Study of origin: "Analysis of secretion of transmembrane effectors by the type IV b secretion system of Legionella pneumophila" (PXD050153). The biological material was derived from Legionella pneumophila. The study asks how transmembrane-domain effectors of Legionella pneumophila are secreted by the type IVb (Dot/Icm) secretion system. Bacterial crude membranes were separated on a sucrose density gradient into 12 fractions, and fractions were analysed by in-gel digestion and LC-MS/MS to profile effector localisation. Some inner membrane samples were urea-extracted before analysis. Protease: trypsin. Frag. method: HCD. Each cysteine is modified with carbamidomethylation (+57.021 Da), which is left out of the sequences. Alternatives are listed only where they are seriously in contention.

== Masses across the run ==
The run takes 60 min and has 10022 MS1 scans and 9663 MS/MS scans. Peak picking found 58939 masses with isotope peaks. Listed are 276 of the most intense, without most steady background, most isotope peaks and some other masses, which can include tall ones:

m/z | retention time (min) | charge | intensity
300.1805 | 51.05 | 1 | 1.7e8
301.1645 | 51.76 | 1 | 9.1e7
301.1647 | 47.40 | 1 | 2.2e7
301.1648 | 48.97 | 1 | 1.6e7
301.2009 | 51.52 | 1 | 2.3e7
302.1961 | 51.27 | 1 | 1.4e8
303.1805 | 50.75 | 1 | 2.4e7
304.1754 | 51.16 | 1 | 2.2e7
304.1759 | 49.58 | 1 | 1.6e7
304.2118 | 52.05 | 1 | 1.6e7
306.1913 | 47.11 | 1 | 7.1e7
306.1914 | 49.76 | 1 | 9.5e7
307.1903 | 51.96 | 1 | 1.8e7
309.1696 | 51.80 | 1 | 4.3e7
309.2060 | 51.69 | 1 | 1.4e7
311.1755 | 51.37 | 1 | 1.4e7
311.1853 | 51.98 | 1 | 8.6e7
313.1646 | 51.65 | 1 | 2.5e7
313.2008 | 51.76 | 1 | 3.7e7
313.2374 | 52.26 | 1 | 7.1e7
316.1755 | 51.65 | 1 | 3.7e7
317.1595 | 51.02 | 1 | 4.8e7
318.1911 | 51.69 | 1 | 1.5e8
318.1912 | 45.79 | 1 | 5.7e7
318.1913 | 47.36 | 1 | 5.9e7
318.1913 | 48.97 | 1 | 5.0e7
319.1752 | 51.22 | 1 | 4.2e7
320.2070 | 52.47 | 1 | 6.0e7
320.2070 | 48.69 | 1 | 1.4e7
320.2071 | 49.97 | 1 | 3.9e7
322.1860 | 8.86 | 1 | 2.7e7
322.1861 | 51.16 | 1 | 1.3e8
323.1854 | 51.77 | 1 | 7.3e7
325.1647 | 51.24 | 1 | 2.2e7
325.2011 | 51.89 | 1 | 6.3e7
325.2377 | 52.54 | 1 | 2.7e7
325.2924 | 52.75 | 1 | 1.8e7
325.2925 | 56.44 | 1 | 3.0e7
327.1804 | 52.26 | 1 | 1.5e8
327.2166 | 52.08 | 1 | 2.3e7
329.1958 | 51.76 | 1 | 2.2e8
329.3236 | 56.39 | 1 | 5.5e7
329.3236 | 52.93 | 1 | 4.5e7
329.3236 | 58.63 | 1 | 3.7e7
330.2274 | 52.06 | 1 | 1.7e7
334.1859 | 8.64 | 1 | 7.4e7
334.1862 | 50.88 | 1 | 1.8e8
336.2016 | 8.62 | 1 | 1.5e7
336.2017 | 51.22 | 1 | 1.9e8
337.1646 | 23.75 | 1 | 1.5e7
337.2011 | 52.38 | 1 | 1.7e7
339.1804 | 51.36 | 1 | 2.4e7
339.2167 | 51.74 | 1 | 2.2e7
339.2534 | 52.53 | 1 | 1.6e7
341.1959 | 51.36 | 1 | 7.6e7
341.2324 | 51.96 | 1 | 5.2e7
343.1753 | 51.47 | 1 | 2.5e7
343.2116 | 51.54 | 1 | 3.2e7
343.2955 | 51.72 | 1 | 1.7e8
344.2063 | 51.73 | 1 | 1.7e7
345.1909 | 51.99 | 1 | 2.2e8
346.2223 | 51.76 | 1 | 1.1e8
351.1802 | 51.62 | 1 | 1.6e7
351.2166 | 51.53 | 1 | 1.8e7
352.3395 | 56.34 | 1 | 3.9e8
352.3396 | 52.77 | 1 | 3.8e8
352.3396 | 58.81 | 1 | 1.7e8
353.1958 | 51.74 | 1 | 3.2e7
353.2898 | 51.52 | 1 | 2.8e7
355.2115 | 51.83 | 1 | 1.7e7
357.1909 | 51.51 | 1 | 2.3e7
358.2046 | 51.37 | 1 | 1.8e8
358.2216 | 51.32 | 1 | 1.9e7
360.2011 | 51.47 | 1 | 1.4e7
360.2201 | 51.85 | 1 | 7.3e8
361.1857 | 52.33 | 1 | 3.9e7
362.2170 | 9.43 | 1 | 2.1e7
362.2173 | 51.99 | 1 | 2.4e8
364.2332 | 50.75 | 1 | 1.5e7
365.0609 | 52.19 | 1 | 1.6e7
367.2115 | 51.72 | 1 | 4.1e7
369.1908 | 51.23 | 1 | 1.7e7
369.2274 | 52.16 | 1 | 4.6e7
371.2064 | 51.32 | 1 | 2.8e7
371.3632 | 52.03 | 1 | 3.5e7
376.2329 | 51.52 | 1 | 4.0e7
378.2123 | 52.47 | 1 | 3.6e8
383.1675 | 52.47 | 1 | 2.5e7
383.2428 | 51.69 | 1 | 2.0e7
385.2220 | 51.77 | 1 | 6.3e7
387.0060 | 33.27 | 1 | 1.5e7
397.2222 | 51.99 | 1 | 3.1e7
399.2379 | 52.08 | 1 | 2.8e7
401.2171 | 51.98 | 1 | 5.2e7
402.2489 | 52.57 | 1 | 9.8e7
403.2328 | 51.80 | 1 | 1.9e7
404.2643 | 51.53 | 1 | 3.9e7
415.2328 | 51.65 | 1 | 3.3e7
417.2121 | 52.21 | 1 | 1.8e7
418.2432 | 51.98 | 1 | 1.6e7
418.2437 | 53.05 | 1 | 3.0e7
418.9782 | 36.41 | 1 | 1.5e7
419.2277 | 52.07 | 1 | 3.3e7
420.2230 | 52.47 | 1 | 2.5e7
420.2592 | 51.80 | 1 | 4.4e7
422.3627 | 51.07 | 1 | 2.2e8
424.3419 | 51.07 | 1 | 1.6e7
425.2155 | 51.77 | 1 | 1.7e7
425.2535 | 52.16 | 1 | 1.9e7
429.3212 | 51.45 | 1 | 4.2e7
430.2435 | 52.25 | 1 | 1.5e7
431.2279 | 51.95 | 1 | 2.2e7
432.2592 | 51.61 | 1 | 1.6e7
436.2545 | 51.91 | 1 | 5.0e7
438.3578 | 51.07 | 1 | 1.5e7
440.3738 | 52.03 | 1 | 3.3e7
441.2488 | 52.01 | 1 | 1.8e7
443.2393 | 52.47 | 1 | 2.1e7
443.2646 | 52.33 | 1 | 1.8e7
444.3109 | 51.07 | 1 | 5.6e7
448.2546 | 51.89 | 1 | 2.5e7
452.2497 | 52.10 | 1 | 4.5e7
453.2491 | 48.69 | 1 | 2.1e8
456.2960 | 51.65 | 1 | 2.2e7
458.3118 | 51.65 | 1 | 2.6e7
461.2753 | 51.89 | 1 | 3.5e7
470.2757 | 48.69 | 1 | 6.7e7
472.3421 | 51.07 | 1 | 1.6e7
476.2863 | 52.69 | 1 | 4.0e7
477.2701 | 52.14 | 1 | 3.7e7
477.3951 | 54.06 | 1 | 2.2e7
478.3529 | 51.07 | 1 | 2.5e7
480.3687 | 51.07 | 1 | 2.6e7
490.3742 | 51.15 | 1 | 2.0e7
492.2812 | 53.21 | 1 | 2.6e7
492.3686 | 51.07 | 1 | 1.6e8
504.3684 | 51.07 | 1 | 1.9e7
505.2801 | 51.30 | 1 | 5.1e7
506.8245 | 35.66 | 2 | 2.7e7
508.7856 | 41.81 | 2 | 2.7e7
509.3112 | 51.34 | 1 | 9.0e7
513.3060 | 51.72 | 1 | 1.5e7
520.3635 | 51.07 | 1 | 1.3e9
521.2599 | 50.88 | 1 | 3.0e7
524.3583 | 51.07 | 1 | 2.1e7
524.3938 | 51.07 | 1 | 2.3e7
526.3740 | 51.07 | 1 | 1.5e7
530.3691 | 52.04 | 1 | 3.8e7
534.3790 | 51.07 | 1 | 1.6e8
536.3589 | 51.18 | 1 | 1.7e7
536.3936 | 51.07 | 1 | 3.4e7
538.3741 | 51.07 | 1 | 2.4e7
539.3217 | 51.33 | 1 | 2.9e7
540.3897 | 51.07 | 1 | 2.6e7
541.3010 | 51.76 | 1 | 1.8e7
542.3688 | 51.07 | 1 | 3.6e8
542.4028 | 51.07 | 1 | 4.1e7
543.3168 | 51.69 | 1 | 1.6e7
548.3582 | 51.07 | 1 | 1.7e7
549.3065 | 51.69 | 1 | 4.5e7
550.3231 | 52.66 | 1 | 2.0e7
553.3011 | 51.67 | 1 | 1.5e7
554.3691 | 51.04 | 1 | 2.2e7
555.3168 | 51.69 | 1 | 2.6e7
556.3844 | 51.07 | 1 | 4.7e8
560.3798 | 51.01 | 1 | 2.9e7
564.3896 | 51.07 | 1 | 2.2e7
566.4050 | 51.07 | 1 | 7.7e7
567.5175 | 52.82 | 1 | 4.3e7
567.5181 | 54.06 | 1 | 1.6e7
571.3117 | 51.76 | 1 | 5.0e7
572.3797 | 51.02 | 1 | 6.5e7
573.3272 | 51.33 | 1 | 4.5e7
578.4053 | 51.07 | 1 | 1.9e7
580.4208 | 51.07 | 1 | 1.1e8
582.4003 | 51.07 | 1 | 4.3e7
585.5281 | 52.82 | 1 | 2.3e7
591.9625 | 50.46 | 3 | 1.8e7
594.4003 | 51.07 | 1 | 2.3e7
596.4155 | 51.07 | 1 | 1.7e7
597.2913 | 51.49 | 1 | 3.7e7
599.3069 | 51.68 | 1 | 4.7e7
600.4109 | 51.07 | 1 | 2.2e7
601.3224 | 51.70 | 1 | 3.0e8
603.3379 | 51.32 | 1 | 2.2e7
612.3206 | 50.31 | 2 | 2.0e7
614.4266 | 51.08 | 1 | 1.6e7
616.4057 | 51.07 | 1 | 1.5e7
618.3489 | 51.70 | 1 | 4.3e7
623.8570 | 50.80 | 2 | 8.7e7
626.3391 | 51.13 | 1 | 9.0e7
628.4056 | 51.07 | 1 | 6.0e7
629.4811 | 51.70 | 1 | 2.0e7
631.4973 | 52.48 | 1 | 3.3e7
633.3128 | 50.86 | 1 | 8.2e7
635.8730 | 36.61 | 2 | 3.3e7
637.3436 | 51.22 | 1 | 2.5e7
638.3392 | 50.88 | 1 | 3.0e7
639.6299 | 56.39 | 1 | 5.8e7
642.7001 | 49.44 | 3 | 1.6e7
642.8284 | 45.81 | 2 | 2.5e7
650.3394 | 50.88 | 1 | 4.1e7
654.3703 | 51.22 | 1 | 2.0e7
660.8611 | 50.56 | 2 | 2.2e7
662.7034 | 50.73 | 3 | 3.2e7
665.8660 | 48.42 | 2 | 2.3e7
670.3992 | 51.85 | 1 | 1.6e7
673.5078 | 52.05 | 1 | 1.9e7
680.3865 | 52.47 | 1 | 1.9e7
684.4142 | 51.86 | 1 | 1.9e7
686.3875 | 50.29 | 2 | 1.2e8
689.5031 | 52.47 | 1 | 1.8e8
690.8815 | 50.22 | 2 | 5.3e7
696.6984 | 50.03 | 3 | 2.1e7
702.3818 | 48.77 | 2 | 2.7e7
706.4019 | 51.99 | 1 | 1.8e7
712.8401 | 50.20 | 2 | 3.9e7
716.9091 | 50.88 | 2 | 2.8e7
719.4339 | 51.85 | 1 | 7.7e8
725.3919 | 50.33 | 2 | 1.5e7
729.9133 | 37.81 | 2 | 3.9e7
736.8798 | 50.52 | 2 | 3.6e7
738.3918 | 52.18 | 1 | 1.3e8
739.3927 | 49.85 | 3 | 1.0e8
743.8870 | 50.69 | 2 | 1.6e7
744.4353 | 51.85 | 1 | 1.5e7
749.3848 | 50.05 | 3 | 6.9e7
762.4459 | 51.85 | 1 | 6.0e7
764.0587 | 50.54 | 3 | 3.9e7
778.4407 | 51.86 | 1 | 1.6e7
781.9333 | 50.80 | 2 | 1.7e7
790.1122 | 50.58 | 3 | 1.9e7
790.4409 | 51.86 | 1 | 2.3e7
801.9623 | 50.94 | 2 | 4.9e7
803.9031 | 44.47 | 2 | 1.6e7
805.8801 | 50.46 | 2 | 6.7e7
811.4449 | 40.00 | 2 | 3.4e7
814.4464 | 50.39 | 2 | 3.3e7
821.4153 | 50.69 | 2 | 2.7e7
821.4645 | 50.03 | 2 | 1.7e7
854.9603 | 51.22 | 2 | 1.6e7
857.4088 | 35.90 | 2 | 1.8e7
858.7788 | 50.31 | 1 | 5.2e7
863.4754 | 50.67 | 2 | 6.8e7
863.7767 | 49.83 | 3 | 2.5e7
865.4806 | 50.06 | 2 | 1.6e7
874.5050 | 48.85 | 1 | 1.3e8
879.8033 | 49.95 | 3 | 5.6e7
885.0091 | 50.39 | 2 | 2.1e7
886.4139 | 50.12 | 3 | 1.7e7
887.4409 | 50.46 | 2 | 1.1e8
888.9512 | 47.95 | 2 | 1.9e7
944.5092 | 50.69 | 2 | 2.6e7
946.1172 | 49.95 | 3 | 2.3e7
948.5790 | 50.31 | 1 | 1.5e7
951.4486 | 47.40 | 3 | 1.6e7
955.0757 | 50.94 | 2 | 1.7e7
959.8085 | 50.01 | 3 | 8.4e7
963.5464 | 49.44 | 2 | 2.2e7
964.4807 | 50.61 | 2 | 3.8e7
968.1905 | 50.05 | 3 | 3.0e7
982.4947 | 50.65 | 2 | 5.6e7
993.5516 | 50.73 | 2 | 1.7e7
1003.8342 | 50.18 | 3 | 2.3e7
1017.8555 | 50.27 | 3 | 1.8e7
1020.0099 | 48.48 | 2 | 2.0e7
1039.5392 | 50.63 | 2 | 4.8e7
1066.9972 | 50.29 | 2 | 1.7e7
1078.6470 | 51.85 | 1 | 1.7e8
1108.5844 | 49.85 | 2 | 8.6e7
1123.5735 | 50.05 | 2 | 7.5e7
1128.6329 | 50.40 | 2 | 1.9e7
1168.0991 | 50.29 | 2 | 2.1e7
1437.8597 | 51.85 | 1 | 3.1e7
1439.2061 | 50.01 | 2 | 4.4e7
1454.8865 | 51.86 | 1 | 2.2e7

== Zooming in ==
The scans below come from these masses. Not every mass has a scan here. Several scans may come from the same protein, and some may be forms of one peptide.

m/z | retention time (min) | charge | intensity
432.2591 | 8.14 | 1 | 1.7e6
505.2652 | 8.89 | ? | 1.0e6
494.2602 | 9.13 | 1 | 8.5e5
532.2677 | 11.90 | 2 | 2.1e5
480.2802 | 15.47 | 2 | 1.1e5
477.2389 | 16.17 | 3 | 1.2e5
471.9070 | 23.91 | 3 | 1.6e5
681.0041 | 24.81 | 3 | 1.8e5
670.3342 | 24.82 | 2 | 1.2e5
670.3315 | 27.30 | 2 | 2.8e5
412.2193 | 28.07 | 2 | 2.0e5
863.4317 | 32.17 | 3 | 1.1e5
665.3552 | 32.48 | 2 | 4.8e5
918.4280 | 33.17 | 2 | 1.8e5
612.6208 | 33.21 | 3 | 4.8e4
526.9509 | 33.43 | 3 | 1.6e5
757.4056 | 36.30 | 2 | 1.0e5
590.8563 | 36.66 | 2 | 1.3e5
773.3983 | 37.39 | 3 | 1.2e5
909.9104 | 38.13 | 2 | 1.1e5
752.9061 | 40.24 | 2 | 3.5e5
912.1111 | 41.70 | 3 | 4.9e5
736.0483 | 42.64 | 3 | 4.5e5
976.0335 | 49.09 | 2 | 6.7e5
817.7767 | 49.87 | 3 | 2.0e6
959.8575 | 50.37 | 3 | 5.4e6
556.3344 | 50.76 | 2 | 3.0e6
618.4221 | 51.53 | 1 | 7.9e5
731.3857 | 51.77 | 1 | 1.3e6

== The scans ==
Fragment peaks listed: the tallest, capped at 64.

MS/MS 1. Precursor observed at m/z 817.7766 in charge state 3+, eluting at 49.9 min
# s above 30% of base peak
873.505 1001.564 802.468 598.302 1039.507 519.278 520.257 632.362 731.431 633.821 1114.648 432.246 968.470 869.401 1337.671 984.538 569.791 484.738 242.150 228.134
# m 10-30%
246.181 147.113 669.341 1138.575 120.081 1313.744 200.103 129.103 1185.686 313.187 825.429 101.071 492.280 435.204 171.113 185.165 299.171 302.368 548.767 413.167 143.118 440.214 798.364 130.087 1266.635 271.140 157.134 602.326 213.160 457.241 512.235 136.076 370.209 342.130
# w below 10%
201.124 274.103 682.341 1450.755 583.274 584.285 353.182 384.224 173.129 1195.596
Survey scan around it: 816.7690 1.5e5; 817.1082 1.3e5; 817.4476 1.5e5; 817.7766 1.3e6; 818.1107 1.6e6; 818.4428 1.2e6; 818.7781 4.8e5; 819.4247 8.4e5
Shortlist:
#1 KDVNPDEAVAVGAAIQAAVLSGEVK - high, 99%
From: Chaperone protein DnaK (dnaK, O32482)
Fragment matches: 101.071 is immonium Q, 129.103 is y1-18, 130.087 is y1-17, 143.118 is int. AV-28, 147.113 is y1, 171.113 is int. AV, 173.129 is int. LS-28, 185.165 is int. VL-28, 200.103 is int. QA, 201.124 is int. LS, 213.160 is int. VL, 228.134 is int. AVG, 242.150 is int. IQ, 246.181 is y2, 271.140 is int. QAA, 274.103 is int. SGE, 299.171 is int. AVGA, 313.187 is int. AIQ, 342.130 is int. PDE, 370.209 is int. QAAV, 384.224 is int. AAIQ, 413.167 is int. PDEA, 432.246 is y4, 435.204 is b8^2+, 440.214 is b4-17, 457.241 is b4, 484.738 is b9^2+, 492.280 is y10-18^2+, 512.235 is int. PDEAV, 519.278 is y5, 520.257 is b10^2+, 569.791 is b11^2+, 583.274 is int. PDEAVA, 598.302 is b12^2+, 632.362 is y6, 633.821 is b13^2+, 669.341 is b14^2+, 731.431 is y7, 798.364 is b7, 802.468 is y8, 825.429 is b17^2+, 869.401 is b8, 873.505 is y9, 968.470 is b9, 984.538 is y10-17, 1001.564 is y10, 1039.507 is b10, 1114.648 is y11, 1138.575 is b11, 1185.686 is y12, 1195.596 is b12, 1266.635 is b13, 1313.744 is y14, 1337.671 is b14, 1450.755 is b15

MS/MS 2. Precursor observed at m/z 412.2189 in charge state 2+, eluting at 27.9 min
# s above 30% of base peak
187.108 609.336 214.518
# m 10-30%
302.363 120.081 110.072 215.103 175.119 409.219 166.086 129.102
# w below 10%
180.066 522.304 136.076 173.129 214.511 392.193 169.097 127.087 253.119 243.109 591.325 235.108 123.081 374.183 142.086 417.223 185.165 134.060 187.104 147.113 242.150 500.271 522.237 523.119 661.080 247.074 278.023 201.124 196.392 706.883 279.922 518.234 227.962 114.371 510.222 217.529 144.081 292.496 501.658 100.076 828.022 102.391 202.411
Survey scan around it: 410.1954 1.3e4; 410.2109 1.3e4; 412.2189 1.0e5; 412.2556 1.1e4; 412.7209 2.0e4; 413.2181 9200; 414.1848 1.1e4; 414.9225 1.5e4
Shortlist:
#1 DVSLSFR - fairly high, 90%
From: HlyD family secretion protein (lpg0658, Q5ZXS3)
Fragment matches: 120.081 is immonium F, 173.129 is int. SL-28, 175.119 is y1, 187.108 is a2, 201.124 is int. SL, 215.103 is b2, 235.108 is int. SF, 392.193 is y3-17, 409.219 is y3, 522.304 is y4, 591.325 is y5-18, 609.336 is y5

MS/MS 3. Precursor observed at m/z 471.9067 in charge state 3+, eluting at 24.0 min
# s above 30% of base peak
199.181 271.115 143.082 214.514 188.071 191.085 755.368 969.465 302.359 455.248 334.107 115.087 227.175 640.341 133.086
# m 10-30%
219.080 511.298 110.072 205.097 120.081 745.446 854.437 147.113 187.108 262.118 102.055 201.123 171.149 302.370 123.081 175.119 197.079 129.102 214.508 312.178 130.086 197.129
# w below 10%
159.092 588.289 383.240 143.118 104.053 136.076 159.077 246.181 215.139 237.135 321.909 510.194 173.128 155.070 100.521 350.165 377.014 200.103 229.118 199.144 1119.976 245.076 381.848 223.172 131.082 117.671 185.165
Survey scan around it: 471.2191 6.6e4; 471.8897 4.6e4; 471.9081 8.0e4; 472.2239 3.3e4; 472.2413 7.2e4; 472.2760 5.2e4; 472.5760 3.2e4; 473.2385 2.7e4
Shortlist:
#1 ILSMDVDEGAHVK - high, 99%
From: HlyD family secretion protein (lpg0658, Q5ZXS3)
Fragment matches: 102.055 is immonium E, 104.053 is immonium M, 110.072 is immonium H, 129.102 is y1-18, 130.086 is y1-17, 147.113 is y1, 199.181 is a2, 227.175 is b2, 246.181 is y2, 334.107 is int. SMD, 383.240 is y3, 511.298 is y5, 640.341 is y6, 755.368 is y7, 854.437 is y8, 969.465 is y9

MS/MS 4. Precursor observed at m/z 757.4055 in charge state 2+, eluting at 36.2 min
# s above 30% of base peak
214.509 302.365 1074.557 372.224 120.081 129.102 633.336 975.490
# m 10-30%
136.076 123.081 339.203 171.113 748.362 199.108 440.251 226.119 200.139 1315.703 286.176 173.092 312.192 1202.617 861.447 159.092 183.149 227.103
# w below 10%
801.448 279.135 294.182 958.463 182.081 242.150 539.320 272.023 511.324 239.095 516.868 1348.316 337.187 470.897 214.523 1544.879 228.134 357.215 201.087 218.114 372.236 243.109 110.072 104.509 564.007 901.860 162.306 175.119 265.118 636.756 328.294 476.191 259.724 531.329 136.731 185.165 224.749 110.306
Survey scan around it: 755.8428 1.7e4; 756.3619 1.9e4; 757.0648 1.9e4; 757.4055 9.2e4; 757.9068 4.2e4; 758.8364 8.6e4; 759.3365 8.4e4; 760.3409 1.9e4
Shortlist:
#1 TPLQVNLDFNPQK - high, 99%
From: TIGR02099 family protein (JBJ86_14820, A0AAP8XW49)
Fragment matches: 120.081 is immonium F, 129.102 is y1-18, 171.113 is a2, 199.108 is b2, 294.182 is b3-18, 312.192 is b3, 339.203 is int. PLQ, 372.224 is y3, 440.251 is b4, 511.324 is a5, 539.320 is b5, 633.336 is y5, 748.362 is y6, 861.447 is y7, 958.463 is y8-17, 975.490 is y8, 1074.557 is y9, 1202.617 is y10, 1315.703 is y11

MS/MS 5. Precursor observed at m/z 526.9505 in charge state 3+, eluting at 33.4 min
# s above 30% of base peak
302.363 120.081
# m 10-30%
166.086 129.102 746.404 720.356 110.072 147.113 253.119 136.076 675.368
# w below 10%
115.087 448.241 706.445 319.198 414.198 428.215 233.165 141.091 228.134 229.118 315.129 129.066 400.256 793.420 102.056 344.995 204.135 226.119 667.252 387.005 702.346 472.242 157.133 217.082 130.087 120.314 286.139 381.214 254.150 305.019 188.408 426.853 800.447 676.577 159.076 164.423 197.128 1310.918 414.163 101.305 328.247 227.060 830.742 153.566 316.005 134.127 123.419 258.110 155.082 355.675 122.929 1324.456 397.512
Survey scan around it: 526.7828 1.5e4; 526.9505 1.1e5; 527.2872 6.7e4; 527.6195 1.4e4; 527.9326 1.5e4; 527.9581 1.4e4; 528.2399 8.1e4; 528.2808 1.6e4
Shortlist:
#1 LDKDTFIANLETAK - high, 99%
From: HlyD family secretion protein (lpg0658, Q5ZXS3)
Fragment matches: 102.056 is immonium E, 120.081 is immonium F, 129.102 is y1-18, 130.087 is y1-17, 147.113 is y1, 229.118 is b2, 319.198 is y3, 428.215 is int. ANLE, 448.241 is y4, 472.242 is b4, 675.368 is y6, 702.346 is b6-18, 720.356 is b6, 746.404 is y7

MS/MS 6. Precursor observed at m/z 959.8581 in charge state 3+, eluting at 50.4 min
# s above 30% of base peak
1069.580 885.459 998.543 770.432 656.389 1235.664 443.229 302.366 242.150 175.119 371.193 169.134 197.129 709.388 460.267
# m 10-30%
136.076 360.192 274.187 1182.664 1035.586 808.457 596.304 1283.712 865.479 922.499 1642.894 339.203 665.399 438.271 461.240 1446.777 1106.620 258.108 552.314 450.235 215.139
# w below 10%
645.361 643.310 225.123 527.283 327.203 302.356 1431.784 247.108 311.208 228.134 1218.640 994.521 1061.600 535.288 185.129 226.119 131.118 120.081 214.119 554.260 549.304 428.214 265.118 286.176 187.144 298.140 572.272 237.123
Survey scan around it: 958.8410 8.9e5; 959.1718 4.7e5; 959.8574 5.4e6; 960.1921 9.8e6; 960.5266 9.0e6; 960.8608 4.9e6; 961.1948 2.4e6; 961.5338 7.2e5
Shortlist:
#1 IQEPGAIVNIAEPVYTLAIDNPVWVR - high, 99%
From: HlyD family secretion protein (lpg0658, Q5ZXS3)
Fragment matches: 136.076 is immonium Y, 169.134 is int. PV-28, 175.119 is y1, 185.129 is int. AI, 187.144 is int. TL-28, 197.129 is int. PV, 214.119 is int. VN, 215.139 is int. TL, 225.123 is b2-17, 226.119 is int. PGA, 228.134 is int. NI, 237.123 is int. YT-28, 242.150 is b2, 247.108 is int. YT-18, 258.108 is int. QE, 265.118 is int. YT, 274.187 is y2, 286.176 is int. TLA, 298.140 is int. AEP, 327.203 is int. IVN, 339.203 is int. PGAI, 360.192 is int. PVY, 371.193 is b3, 428.214 is int. NIAE, 438.271 is int. PGAIV, 443.229 is y7^2+, 450.235 is b4-18, 460.267 is y3, 461.240 is int. PVYT, 552.314 is int. PGAIVN, 596.304 is b6, 645.361 is int. PVYTLA, 656.389 is y5, 709.388 is b7, 770.432 is y6, 808.457 is b8, 885.459 is y7, 922.499 is b9, 998.543 is y8, 1035.586 is b10, 1069.580 is y9, 1106.620 is b11, 1182.664 is y10, 1218.640 is b12-17, 1235.664 is b12, 1283.712 is y11, 1431.784 is b14, 1446.777 is y12, 1642.894 is y14

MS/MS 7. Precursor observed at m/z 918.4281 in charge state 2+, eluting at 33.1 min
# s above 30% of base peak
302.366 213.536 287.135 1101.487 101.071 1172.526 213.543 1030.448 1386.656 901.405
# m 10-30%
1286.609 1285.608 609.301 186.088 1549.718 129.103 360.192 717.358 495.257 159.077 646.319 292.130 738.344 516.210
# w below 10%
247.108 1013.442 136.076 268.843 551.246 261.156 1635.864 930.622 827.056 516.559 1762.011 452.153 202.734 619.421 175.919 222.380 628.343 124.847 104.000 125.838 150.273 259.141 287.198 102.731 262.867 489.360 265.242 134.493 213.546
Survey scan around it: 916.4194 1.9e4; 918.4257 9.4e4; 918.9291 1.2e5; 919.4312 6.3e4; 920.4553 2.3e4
Shortlist:
#1 TGQYTLAAEYENSFNK - high, 99%
From: Fimbrial biogenesis and twitching motility protein PilF (lpg1546, Q5ZV94)
Fragment matches: 101.071 is immonium Q, 129.103 is y1-18, 136.076 is immonium Y, 159.077 is b2, 186.088 is int. GQ, 259.141 is a3, 261.156 is y2, 287.135 is b3, 292.130 is int. QY, 495.257 is y4, 551.246 is b5, 609.301 is y5, 646.319 is b6-18, 717.358 is b7-18, 738.344 is y6, 901.405 is y7, 1030.448 is y8, 1101.487 is y9, 1172.526 is y10, 1285.608 is y11, 1286.609 is y11 13C, 1386.656 is y12, 1549.718 is y13

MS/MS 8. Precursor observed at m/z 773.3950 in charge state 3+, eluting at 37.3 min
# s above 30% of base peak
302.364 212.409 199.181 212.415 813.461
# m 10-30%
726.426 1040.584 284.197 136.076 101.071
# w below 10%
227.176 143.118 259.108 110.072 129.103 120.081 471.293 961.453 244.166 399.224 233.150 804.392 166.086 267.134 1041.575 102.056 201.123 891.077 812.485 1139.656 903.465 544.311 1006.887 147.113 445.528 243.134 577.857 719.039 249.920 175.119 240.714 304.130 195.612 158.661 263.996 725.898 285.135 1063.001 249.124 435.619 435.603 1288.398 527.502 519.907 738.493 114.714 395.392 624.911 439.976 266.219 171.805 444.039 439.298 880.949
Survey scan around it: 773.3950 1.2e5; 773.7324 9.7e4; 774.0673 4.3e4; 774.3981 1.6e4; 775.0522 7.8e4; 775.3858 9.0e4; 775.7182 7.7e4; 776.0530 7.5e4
Shortlist:
#1 IIGIDLGTTNSCVAVMEGDKPK - fairly high, 90%
From: Chaperone protein DnaK (dnaK, O32482)
Fragment matches: 102.056 is immonium E, 129.103 is y1-18, 147.113 is y1, 199.181 is a2, 227.176 is b2, 244.166 is y2, 284.197 is b3, 544.311 is y5, 804.392 is y7, 903.465 is y8, 961.453 is y18^2+

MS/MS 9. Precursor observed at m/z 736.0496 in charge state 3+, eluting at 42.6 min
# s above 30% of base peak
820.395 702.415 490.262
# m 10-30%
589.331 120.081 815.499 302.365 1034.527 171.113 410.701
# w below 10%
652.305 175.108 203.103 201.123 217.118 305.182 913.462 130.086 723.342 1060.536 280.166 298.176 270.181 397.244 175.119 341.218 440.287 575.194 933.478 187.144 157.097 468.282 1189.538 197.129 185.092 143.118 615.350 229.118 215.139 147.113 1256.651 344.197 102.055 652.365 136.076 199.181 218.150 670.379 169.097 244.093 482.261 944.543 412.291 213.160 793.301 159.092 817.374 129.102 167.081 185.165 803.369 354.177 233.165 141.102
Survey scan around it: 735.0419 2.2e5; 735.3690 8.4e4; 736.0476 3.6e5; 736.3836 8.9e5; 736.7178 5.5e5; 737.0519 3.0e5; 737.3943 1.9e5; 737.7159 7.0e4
Shortlist:
#1 TTPSIVAFTDDNEILVGQSAK - high, 99%
From: Chaperone protein DnaK (dnaK, O32482)
Fragment matches: 102.055 is immonium E, 120.081 is immonium F, 129.102 is y1-18, 130.086 is y1-17, 147.113 is y1, 175.108 is a2, 185.092 is b2-18, 201.123 is y2-17, 203.103 is b2, 218.150 is y2, 280.166 is int. PSI-18, 298.176 is int. PSI, 305.182 is y3, 397.244 is int. PSIV, 468.282 is int. PSIVA, 482.261 is b5-18, 490.262 is y5, 589.331 is y6, 615.350 is int. PSIVAF, 652.365 is b7-18, 670.379 is b7, 702.415 is y7, 815.499 is y8, 944.543 is y9
Likely co-fragmented peptide: VAVGLTEDQFITIPAGQYER, charge 3, m/z 736.39; its peaks: 171.113 is b2, 175.119 is y1, 270.181 is b3, 440.287 is b5, 652.305 is y5, 723.342 is y6, 820.395 is y7, 913.462 is b9, 933.478 is y8, 1034.527 is y9, 1060.536 is b10

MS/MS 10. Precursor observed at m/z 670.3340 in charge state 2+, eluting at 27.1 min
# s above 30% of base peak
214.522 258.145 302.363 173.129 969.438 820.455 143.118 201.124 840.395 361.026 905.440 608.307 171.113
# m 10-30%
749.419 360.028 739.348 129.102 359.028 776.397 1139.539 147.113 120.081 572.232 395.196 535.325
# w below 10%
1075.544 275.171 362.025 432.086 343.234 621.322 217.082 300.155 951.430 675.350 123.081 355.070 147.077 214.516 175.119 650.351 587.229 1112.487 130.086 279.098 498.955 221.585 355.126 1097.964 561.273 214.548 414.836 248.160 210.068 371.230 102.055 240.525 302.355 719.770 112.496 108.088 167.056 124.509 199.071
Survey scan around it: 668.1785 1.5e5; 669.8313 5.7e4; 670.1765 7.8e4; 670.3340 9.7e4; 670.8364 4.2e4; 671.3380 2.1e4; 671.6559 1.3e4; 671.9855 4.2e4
Shortlist:
#1 SLGIETMGGVM(+15.99)TK - high, 99%
From: Chaperone protein DnaK (dnaK, O32482)
Fragment matches: 102.055 is immonium E, 129.102 is y1-18, 130.086 is y1-17, 147.113 is y1, 173.129 is a2, 201.124 is b2, 248.160 is y2, 258.145 is b3, 300.155 is int. GIE, 343.234 is a4, 371.230 is b4, 395.196 is y3, 561.273 is y11-18^2+, 608.307 is y6, 675.350 is y7-64, 739.348 is y7, 776.397 is y8-64, 840.395 is y8, 905.440 is y9-64, 951.430 is y9-18, 969.438 is y9, 1075.544 is y11-64, 1139.539 is y11

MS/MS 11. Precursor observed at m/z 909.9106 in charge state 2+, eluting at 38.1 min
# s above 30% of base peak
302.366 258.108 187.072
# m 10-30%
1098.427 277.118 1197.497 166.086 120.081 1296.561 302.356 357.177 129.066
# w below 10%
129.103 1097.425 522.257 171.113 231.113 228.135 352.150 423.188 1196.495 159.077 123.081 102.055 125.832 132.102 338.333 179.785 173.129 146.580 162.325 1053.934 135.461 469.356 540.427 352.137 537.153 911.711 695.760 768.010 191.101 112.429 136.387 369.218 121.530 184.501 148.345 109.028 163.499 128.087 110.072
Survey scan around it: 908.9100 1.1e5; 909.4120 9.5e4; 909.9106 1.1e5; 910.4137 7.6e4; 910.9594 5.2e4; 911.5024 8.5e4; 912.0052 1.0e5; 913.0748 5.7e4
Shortlist: unknown

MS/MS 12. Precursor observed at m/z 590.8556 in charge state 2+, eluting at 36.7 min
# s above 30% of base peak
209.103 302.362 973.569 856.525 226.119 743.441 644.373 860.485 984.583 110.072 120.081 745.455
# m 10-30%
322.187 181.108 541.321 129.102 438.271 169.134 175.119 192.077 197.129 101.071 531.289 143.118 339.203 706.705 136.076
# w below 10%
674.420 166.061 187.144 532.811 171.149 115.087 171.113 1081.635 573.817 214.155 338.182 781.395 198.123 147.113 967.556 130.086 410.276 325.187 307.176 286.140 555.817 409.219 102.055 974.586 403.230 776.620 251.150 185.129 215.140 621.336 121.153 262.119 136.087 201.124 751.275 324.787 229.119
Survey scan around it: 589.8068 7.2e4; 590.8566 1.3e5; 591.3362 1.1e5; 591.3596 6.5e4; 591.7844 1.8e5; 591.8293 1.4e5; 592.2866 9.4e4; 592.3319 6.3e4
Shortlist:
#1 VPQLVIQLDR - high, 99%
From: Chemiosmotic efflux system protein A-like protein (lpg1029, Q5ZWQ6)
Fragment matches: 101.071 is immonium Q, 169.134 is a2, 175.119 is y1, 197.129 is b2, 307.176 is b3-18, 325.187 is b3, 339.203 is int. PQL, 403.230 is y3, 410.276 is a4, 438.271 is b4, 531.289 is y4, 532.811 is y9-17^2+, 541.321 is y9^2+, 644.373 is y5, 743.441 is y6, 856.525 is y7, 967.556 is y8-17, 984.583 is y8, 1081.635 is y9

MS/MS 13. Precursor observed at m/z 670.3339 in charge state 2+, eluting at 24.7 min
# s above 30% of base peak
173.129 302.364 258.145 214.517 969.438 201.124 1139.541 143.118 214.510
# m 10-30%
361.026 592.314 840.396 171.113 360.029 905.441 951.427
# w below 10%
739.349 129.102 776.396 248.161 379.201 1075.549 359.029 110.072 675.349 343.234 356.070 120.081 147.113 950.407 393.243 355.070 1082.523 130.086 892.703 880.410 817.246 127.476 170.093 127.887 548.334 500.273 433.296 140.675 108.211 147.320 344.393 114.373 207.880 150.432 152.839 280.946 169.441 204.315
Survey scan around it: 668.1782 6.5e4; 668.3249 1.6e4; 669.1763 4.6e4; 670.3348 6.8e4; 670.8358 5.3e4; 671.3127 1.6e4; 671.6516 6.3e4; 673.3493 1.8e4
Same precursor as scan 10, but 2 min earlier. A modification may sit on another residue here, which would move the fragments between the two sites. Recurring here: scan 10's b2, b3, y1, y2, y7, y8, y9 and y11.
Shortlist:
#1 SLGIETM(+15.99)GGVMTK - high, 99%
From: Chaperone protein DnaK (dnaK, O32482)
Fragment matches: 129.102 is y1-18, 130.086 is y1-17, 143.118 is int. LG-28, 147.113 is y1, 171.113 is int. LG, 173.129 is a2, 201.124 is b2, 248.161 is y2, 258.145 is b3, 379.201 is y3, 500.273 is b5, 592.314 is y6, 675.349 is y7-64, 739.349 is y7, 776.396 is y8-64, 840.396 is y8, 905.441 is y9-64, 951.427 is y9-18, 969.438 is y9, 1075.549 is y11-64, 1082.523 is y10, 1139.541 is y11

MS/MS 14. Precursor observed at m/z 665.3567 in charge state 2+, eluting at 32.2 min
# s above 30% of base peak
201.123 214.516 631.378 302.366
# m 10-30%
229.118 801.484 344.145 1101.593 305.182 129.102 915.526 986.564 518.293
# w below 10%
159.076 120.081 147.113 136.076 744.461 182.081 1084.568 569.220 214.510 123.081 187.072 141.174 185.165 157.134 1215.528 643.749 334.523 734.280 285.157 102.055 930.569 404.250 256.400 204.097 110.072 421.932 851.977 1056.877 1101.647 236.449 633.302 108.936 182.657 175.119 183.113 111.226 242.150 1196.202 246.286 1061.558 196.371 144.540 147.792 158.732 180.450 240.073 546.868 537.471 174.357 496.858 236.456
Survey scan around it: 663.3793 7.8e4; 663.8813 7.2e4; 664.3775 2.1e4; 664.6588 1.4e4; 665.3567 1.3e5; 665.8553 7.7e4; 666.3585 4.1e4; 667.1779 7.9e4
Shortlist:
#1 DIDANGILNVSAK - high, 99%
From: Chaperone protein DnaK (dnaK, O32482)
Fragment matches: 129.102 is y1-18, 147.113 is y1, 159.076 is int. SA, 187.072 is int. DA, 201.123 is a2, 229.118 is b2, 285.157 is int. NGI, 305.182 is y3, 344.145 is b3, 404.250 is y4, 518.293 is y5, 569.220 is b6-17, 631.378 is y6, 744.461 is y7, 801.484 is y8, 915.526 is y9, 986.564 is y10, 1084.568 is y11-17, 1101.593 is y11

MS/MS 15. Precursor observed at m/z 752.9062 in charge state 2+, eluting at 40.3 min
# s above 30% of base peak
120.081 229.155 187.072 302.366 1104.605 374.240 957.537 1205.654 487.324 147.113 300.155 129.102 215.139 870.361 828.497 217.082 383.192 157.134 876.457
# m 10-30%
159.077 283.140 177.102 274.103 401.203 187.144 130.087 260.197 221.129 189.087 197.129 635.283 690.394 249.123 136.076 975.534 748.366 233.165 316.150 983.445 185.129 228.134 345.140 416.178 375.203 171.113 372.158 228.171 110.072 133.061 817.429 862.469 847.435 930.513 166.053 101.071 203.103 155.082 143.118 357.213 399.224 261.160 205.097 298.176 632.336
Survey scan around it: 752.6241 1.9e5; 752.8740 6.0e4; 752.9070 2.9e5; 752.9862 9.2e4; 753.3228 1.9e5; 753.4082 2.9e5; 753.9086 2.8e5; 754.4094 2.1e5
Shortlist:
#1 GELTFENNIINIK - high, 99%
From: TIGR02099 family protein (JBJ86_14820, A0AAP8XW49)
Fragment matches: 120.081 is immonium F, 129.102 is y1-18, 130.087 is y1-17, 147.113 is y1, 159.077 is a2, 187.072 is b2, 187.144 is int. LT-28, 197.129 is int. LT-18, 215.139 is int. LT, 221.129 is int. TF-28, 228.134 is int. NI, 249.123 is int. TF, 260.197 is y2, 300.155 is b3, 357.213 is y3-17, 374.240 is y3, 383.192 is b4-18, 401.203 is b4, 487.324 is y4, 828.497 is y7, 957.537 is y8, 1104.605 is y9, 1205.654 is y10

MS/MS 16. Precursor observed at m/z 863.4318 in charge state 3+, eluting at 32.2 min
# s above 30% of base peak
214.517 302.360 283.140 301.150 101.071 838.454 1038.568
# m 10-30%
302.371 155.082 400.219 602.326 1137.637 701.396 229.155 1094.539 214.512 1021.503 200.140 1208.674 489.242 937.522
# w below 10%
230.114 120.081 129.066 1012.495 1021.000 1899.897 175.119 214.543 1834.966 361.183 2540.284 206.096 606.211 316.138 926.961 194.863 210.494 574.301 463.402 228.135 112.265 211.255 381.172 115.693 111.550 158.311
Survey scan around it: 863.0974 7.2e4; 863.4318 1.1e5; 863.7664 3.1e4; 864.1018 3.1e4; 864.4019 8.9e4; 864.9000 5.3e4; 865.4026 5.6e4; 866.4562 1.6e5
Shortlist:
#1 ATQVFSTADDNQTAVTVHVLQGER at M+1 - high, 99%
From: Chaperone protein DnaK (dnaK, O32482)
Fragment matches: 101.071 is immonium Q, 120.081 is immonium F, 155.082 is b2-18, 175.119 is y1, 200.140 is int. QV-28, 228.135 is int. QV, 230.114 is int. TQ, 283.140 is b3-18, 301.150 is b3, 361.183 is y3, 400.219 is b4, 489.242 is y4, 602.326 is y5, 701.396 is y6, 838.454 is y7, 926.961 is y17^2+, 937.522 is y8, 1012.495 is y19-17^2+, 1021.000 is y19^2+, 1021.503 is y19^2+ 13C, 1038.568 is y9, 1094.539 is y20^2+, 1137.637 is y10, 1208.674 is y11

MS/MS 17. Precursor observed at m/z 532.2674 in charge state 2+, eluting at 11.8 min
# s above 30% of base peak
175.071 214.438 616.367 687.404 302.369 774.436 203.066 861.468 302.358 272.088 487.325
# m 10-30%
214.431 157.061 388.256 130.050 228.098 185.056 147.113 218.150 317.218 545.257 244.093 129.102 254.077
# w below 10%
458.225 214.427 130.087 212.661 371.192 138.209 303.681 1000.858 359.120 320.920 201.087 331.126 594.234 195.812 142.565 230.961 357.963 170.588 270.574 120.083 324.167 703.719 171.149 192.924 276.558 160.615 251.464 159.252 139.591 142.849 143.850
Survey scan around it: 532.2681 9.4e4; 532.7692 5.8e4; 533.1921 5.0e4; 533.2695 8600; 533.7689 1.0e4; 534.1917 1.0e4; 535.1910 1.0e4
Shortlist:
#1 DSSSAEVAVAK - high, 99%
From: HlyD family secretion protein (lpg0658, Q5ZXS3)
Fragment matches: 129.102 is y1-18, 130.087 is y1-17, 147.113 is y1, 175.071 is a2, 185.056 is b2-18, 201.087 is int. AE, 203.066 is b2, 218.150 is y2, 272.088 is b3-18, 317.218 is y3, 359.120 is b4-18, 371.192 is int. AEVA, 388.256 is y4, 487.325 is y5, 616.367 is y6, 687.404 is y7, 774.436 is y8, 861.468 is y9

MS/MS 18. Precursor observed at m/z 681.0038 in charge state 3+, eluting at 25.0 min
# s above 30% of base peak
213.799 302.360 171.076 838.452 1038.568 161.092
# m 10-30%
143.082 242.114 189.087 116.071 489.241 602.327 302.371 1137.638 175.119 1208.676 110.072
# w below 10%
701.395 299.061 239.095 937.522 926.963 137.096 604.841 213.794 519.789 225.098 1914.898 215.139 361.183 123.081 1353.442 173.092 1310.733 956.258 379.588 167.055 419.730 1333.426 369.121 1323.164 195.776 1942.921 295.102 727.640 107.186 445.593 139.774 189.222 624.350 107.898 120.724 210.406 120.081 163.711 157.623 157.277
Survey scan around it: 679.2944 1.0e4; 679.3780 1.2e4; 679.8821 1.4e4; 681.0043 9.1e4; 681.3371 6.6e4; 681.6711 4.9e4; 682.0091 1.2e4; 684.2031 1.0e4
Shortlist:
#1 STADDNQTAVTVHVLQGER - high, 99%
From: Chaperone protein DnaK (dnaK, O32482)
Fragment matches: 110.072 is immonium H, 161.092 is a2, 171.076 is b2-18, 173.092 is int. TA, 175.119 is y1, 189.087 is b2, 242.114 is b3-18, 361.183 is y3, 419.730 is y7^2+, 489.241 is y4, 519.789 is y9^2+, 602.327 is y5, 604.841 is y11^2+, 701.395 is y6, 838.452 is y7, 926.963 is y17^2+, 937.522 is y8, 1038.568 is y9, 1137.638 is y10, 1208.676 is y11

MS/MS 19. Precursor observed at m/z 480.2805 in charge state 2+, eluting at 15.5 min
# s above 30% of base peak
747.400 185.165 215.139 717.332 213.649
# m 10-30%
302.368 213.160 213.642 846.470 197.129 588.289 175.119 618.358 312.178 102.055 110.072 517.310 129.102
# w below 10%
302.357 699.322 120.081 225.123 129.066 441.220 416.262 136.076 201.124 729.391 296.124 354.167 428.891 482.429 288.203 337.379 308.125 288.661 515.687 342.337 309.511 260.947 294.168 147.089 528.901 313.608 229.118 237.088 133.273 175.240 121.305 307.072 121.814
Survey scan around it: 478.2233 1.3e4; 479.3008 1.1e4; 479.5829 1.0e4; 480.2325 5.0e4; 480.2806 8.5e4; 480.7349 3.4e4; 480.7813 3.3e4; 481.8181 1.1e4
Shortlist:
#1 IVETTQLR - high, 99%
From: HlyD family secretion protein (lpg0658, Q5ZXS3)
Fragment matches: 102.055 is immonium E, 175.119 is y1, 185.165 is a2, 201.124 is int. VE-28, 213.160 is b2, 229.118 is int. VE, 288.203 is y2, 416.262 is y3, 517.310 is y4, 618.358 is y5, 729.391 is y6-18, 747.400 is y6, 846.470 is y7

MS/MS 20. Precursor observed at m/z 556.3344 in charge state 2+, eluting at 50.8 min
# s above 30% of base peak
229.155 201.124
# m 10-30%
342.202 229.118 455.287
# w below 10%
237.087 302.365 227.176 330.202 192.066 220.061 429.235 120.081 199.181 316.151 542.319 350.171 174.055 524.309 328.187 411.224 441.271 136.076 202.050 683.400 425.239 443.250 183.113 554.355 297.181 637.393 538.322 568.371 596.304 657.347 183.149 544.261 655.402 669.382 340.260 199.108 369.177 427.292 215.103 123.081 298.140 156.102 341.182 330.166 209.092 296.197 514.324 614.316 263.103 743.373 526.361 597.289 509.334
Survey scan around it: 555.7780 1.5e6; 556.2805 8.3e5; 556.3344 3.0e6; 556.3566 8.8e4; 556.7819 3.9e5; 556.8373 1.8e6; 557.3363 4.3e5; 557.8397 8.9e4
Shortlist:
#1 DILLLDVTPL - high, 99%
From: Chaperone protein DnaK (dnaK, O32482)
Fragment matches: 199.108 is int. TP, 199.181 is int. IL-28, 201.124 is a2, 215.103 is int. DV, 227.176 is int. IL, 229.118 is b2, 229.155 is y2, 298.140 is int. DVT-18, 316.151 is int. DVT, 328.187 is int. LDV, 330.202 is y3, 340.260 is int. ILL, 342.202 is b3, 427.292 is a4, 429.235 is int. LDVT, 441.271 is int. LLDV, 455.287 is b4, 568.371 is b5, 655.402 is a6, 683.400 is b6

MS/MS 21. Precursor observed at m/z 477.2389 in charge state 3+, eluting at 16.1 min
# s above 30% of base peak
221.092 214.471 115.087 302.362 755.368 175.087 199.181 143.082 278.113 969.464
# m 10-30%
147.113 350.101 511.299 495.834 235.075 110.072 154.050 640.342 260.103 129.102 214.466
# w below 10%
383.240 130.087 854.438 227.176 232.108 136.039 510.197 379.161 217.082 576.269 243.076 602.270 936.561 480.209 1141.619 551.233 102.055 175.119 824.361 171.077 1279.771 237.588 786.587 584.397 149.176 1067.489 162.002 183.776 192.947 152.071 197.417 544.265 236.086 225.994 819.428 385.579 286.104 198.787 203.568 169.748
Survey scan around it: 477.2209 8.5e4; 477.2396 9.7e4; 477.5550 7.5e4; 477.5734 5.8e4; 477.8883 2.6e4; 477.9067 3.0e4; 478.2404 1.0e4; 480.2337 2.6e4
Relative to scan 3, this peptide measures about 16.00 Da heavier. The peaks in common include that scan's b2, y1, y3, y5, y6, y7, y8 and y9.
Shortlist:
#1 ILSM(+15.99)DVDEGAHVK - high, 99%
From: HlyD family secretion protein (lpg0658, Q5ZXS3)
Fragment matches: 102.055 is immonium E, 110.072 is immonium H, 129.102 is y1-18, 130.087 is y1-17, 147.113 is y1, 199.181 is a2, 227.176 is b2, 350.101 is int. SM(+15.99)D, 383.240 is y3, 511.299 is y5, 576.269 is b5, 602.270 is y11^2+, 640.342 is y6, 755.368 is y7, 854.438 is y8, 969.464 is y9

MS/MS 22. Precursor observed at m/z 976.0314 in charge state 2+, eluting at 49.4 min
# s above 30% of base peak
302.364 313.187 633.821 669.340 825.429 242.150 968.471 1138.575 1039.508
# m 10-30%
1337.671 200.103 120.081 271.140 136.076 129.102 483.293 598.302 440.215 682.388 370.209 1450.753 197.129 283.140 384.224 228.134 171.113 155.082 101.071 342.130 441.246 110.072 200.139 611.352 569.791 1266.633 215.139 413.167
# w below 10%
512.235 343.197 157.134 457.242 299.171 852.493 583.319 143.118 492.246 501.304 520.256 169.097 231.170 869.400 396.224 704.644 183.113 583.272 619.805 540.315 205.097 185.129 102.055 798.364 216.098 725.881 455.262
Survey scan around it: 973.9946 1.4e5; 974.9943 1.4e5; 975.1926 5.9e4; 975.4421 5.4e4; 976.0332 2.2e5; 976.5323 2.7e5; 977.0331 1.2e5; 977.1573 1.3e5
Against scan 1, the neutral mass is about 500.26 Da lighter. The peaks in common include scan 1's b11^2+, b12^2+, b13, b13^2+, b14, b14^2+, b15 and b17^2+. Shifted by that mass: that scan's y7 to 231.170 (y2 here), y10 to 501.304 (y5 here).
Shortlist:
#1 KDVNPDEAVAVGAAIQAAVL - high, 99%
From: Chaperone protein DnaK (dnaK, O32482)
Fragment matches: 101.071 is immonium Q, 102.055 is immonium E, 200.103 is int. GAA, 228.134 is int. AVG, 231.170 is y2, 242.150 is int. AVA, 271.140 is int. QAA, 299.171 is int. AVGA, 313.187 is int. AIQ, 342.130 is int. PDE, 343.197 is b3, 370.209 is int. QAAV, 384.224 is int. AAIQ, 413.167 is int. PDEA, 440.215 is b4-17, 457.242 is b4, 501.304 is y5, 512.235 is int. PDEAV, 520.256 is b10^2+, 569.791 is b11^2+, 583.272 is int. PDEAVA, 598.302 is b12^2+, 633.821 is b13^2+, 669.340 is b14^2+, 725.881 is b15^2+, 798.364 is b7, 825.429 is b17^2+, 869.400 is b8, 968.471 is b9, 1039.508 is b10, 1138.575 is b11, 1266.633 is b13, 1337.671 is b14, 1450.753 is b15

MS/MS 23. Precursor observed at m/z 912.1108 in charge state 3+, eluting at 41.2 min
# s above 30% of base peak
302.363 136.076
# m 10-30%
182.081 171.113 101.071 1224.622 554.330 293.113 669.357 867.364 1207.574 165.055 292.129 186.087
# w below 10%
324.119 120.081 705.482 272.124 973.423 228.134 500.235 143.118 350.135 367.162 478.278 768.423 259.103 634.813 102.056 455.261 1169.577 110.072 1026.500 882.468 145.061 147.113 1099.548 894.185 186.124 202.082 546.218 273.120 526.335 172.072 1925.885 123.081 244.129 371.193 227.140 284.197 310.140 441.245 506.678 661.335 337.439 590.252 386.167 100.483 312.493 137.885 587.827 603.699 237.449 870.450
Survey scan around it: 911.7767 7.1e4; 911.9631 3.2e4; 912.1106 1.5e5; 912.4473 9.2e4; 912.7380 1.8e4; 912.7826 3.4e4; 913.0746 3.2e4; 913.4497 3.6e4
Shortlist: not identified

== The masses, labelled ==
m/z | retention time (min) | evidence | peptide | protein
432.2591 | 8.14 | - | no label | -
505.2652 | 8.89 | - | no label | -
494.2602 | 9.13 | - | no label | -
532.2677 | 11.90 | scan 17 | DSSSAEVAVAK | HlyD family secretion protein (Q5ZXS3)
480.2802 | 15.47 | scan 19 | IVETTQLR | HlyD family secretion protein (Q5ZXS3)
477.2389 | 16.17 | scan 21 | ILSM(+15.99)DVDEGAHVK | HlyD family secretion protein (Q5ZXS3)
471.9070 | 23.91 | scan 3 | ILSMDVDEGAHVK | HlyD family secretion protein (Q5ZXS3)
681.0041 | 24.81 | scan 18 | STADDNQTAVTVHVLQGER | dnaK
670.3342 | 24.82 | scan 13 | SLGIETM(+15.99)GGVMTK | dnaK
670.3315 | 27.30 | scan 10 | SLGIETMGGVM(+15.99)TK | dnaK
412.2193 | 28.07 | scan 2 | DVSLSFR | HlyD family secretion protein (Q5ZXS3)
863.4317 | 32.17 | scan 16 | ATQVFSTADDNQTAVTVHVLQGER at M+1 | dnaK
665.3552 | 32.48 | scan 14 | DIDANGILNVSAK | dnaK
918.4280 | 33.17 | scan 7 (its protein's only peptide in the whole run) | TGQYTLAAEYENSFNK | Fimbrial biogenesis and twitching motility protein PilF (Q5ZV94) (rests on one peptide)
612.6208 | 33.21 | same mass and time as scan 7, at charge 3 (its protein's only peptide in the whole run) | TGQYTLAAEYENSFNK | Fimbrial biogenesis and twitching motility protein PilF (Q5ZV94) (rests on one peptide)
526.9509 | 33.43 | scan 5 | LDKDTFIANLETAK | HlyD family secretion protein (Q5ZXS3)
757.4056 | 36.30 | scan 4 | TPLQVNLDFNPQK | TIGR02099 family protein (A0AAP8XW49)
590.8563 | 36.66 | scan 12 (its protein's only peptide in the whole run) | VPQLVIQLDR | Chemiosmotic efflux system protein A-like protein (Q5ZWQ6) (rests on one peptide)
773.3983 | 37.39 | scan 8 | IIGIDLGTTNSCVAVMEGDKPK | dnaK
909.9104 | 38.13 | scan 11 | no label | -
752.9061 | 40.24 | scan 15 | GELTFENNIINIK | TIGR02099 family protein (A0AAP8XW49)
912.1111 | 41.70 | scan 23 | no label | -
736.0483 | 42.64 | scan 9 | TTPSIVAFTDDNEILVGQSAK | dnaK
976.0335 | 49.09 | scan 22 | KDVNPDEAVAVGAAIQAAVL | dnaK
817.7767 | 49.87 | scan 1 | KDVNPDEAVAVGAAIQAAVLSGEVK | dnaK
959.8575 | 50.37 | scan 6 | IQEPGAIVNIAEPVYTLAIDNPVWVR | HlyD family secretion protein (Q5ZXS3)
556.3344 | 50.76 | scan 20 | DILLLDVTPL | dnaK
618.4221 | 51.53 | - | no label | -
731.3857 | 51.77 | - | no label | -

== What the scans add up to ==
- Scans 1, 8, 9, 10, 13, 14, 16, 18, 20 and 22: 9 peptides of Chaperone protein DnaK (dnaK, O32482). These scans cover residues 4-25, 35-55, 363-410, 422-445 and 477-489 of its 644 residues.
- Scans 2, 3, 5, 6, 17, 19 and 21: 6 peptides of HlyD family secretion protein (lpg0658, Q5ZXS3). These scans cover residues 50-56, 61-73, 81-94, 136-146, 173-198 and 244-251 of its 285 residues.
- Scans 4 and 15: 2 peptides of TIGR02099 family protein (JBJ86_14820, A0AAP8XW49). These scans cover residues 686-698 and 820-832 of its 1273 residues.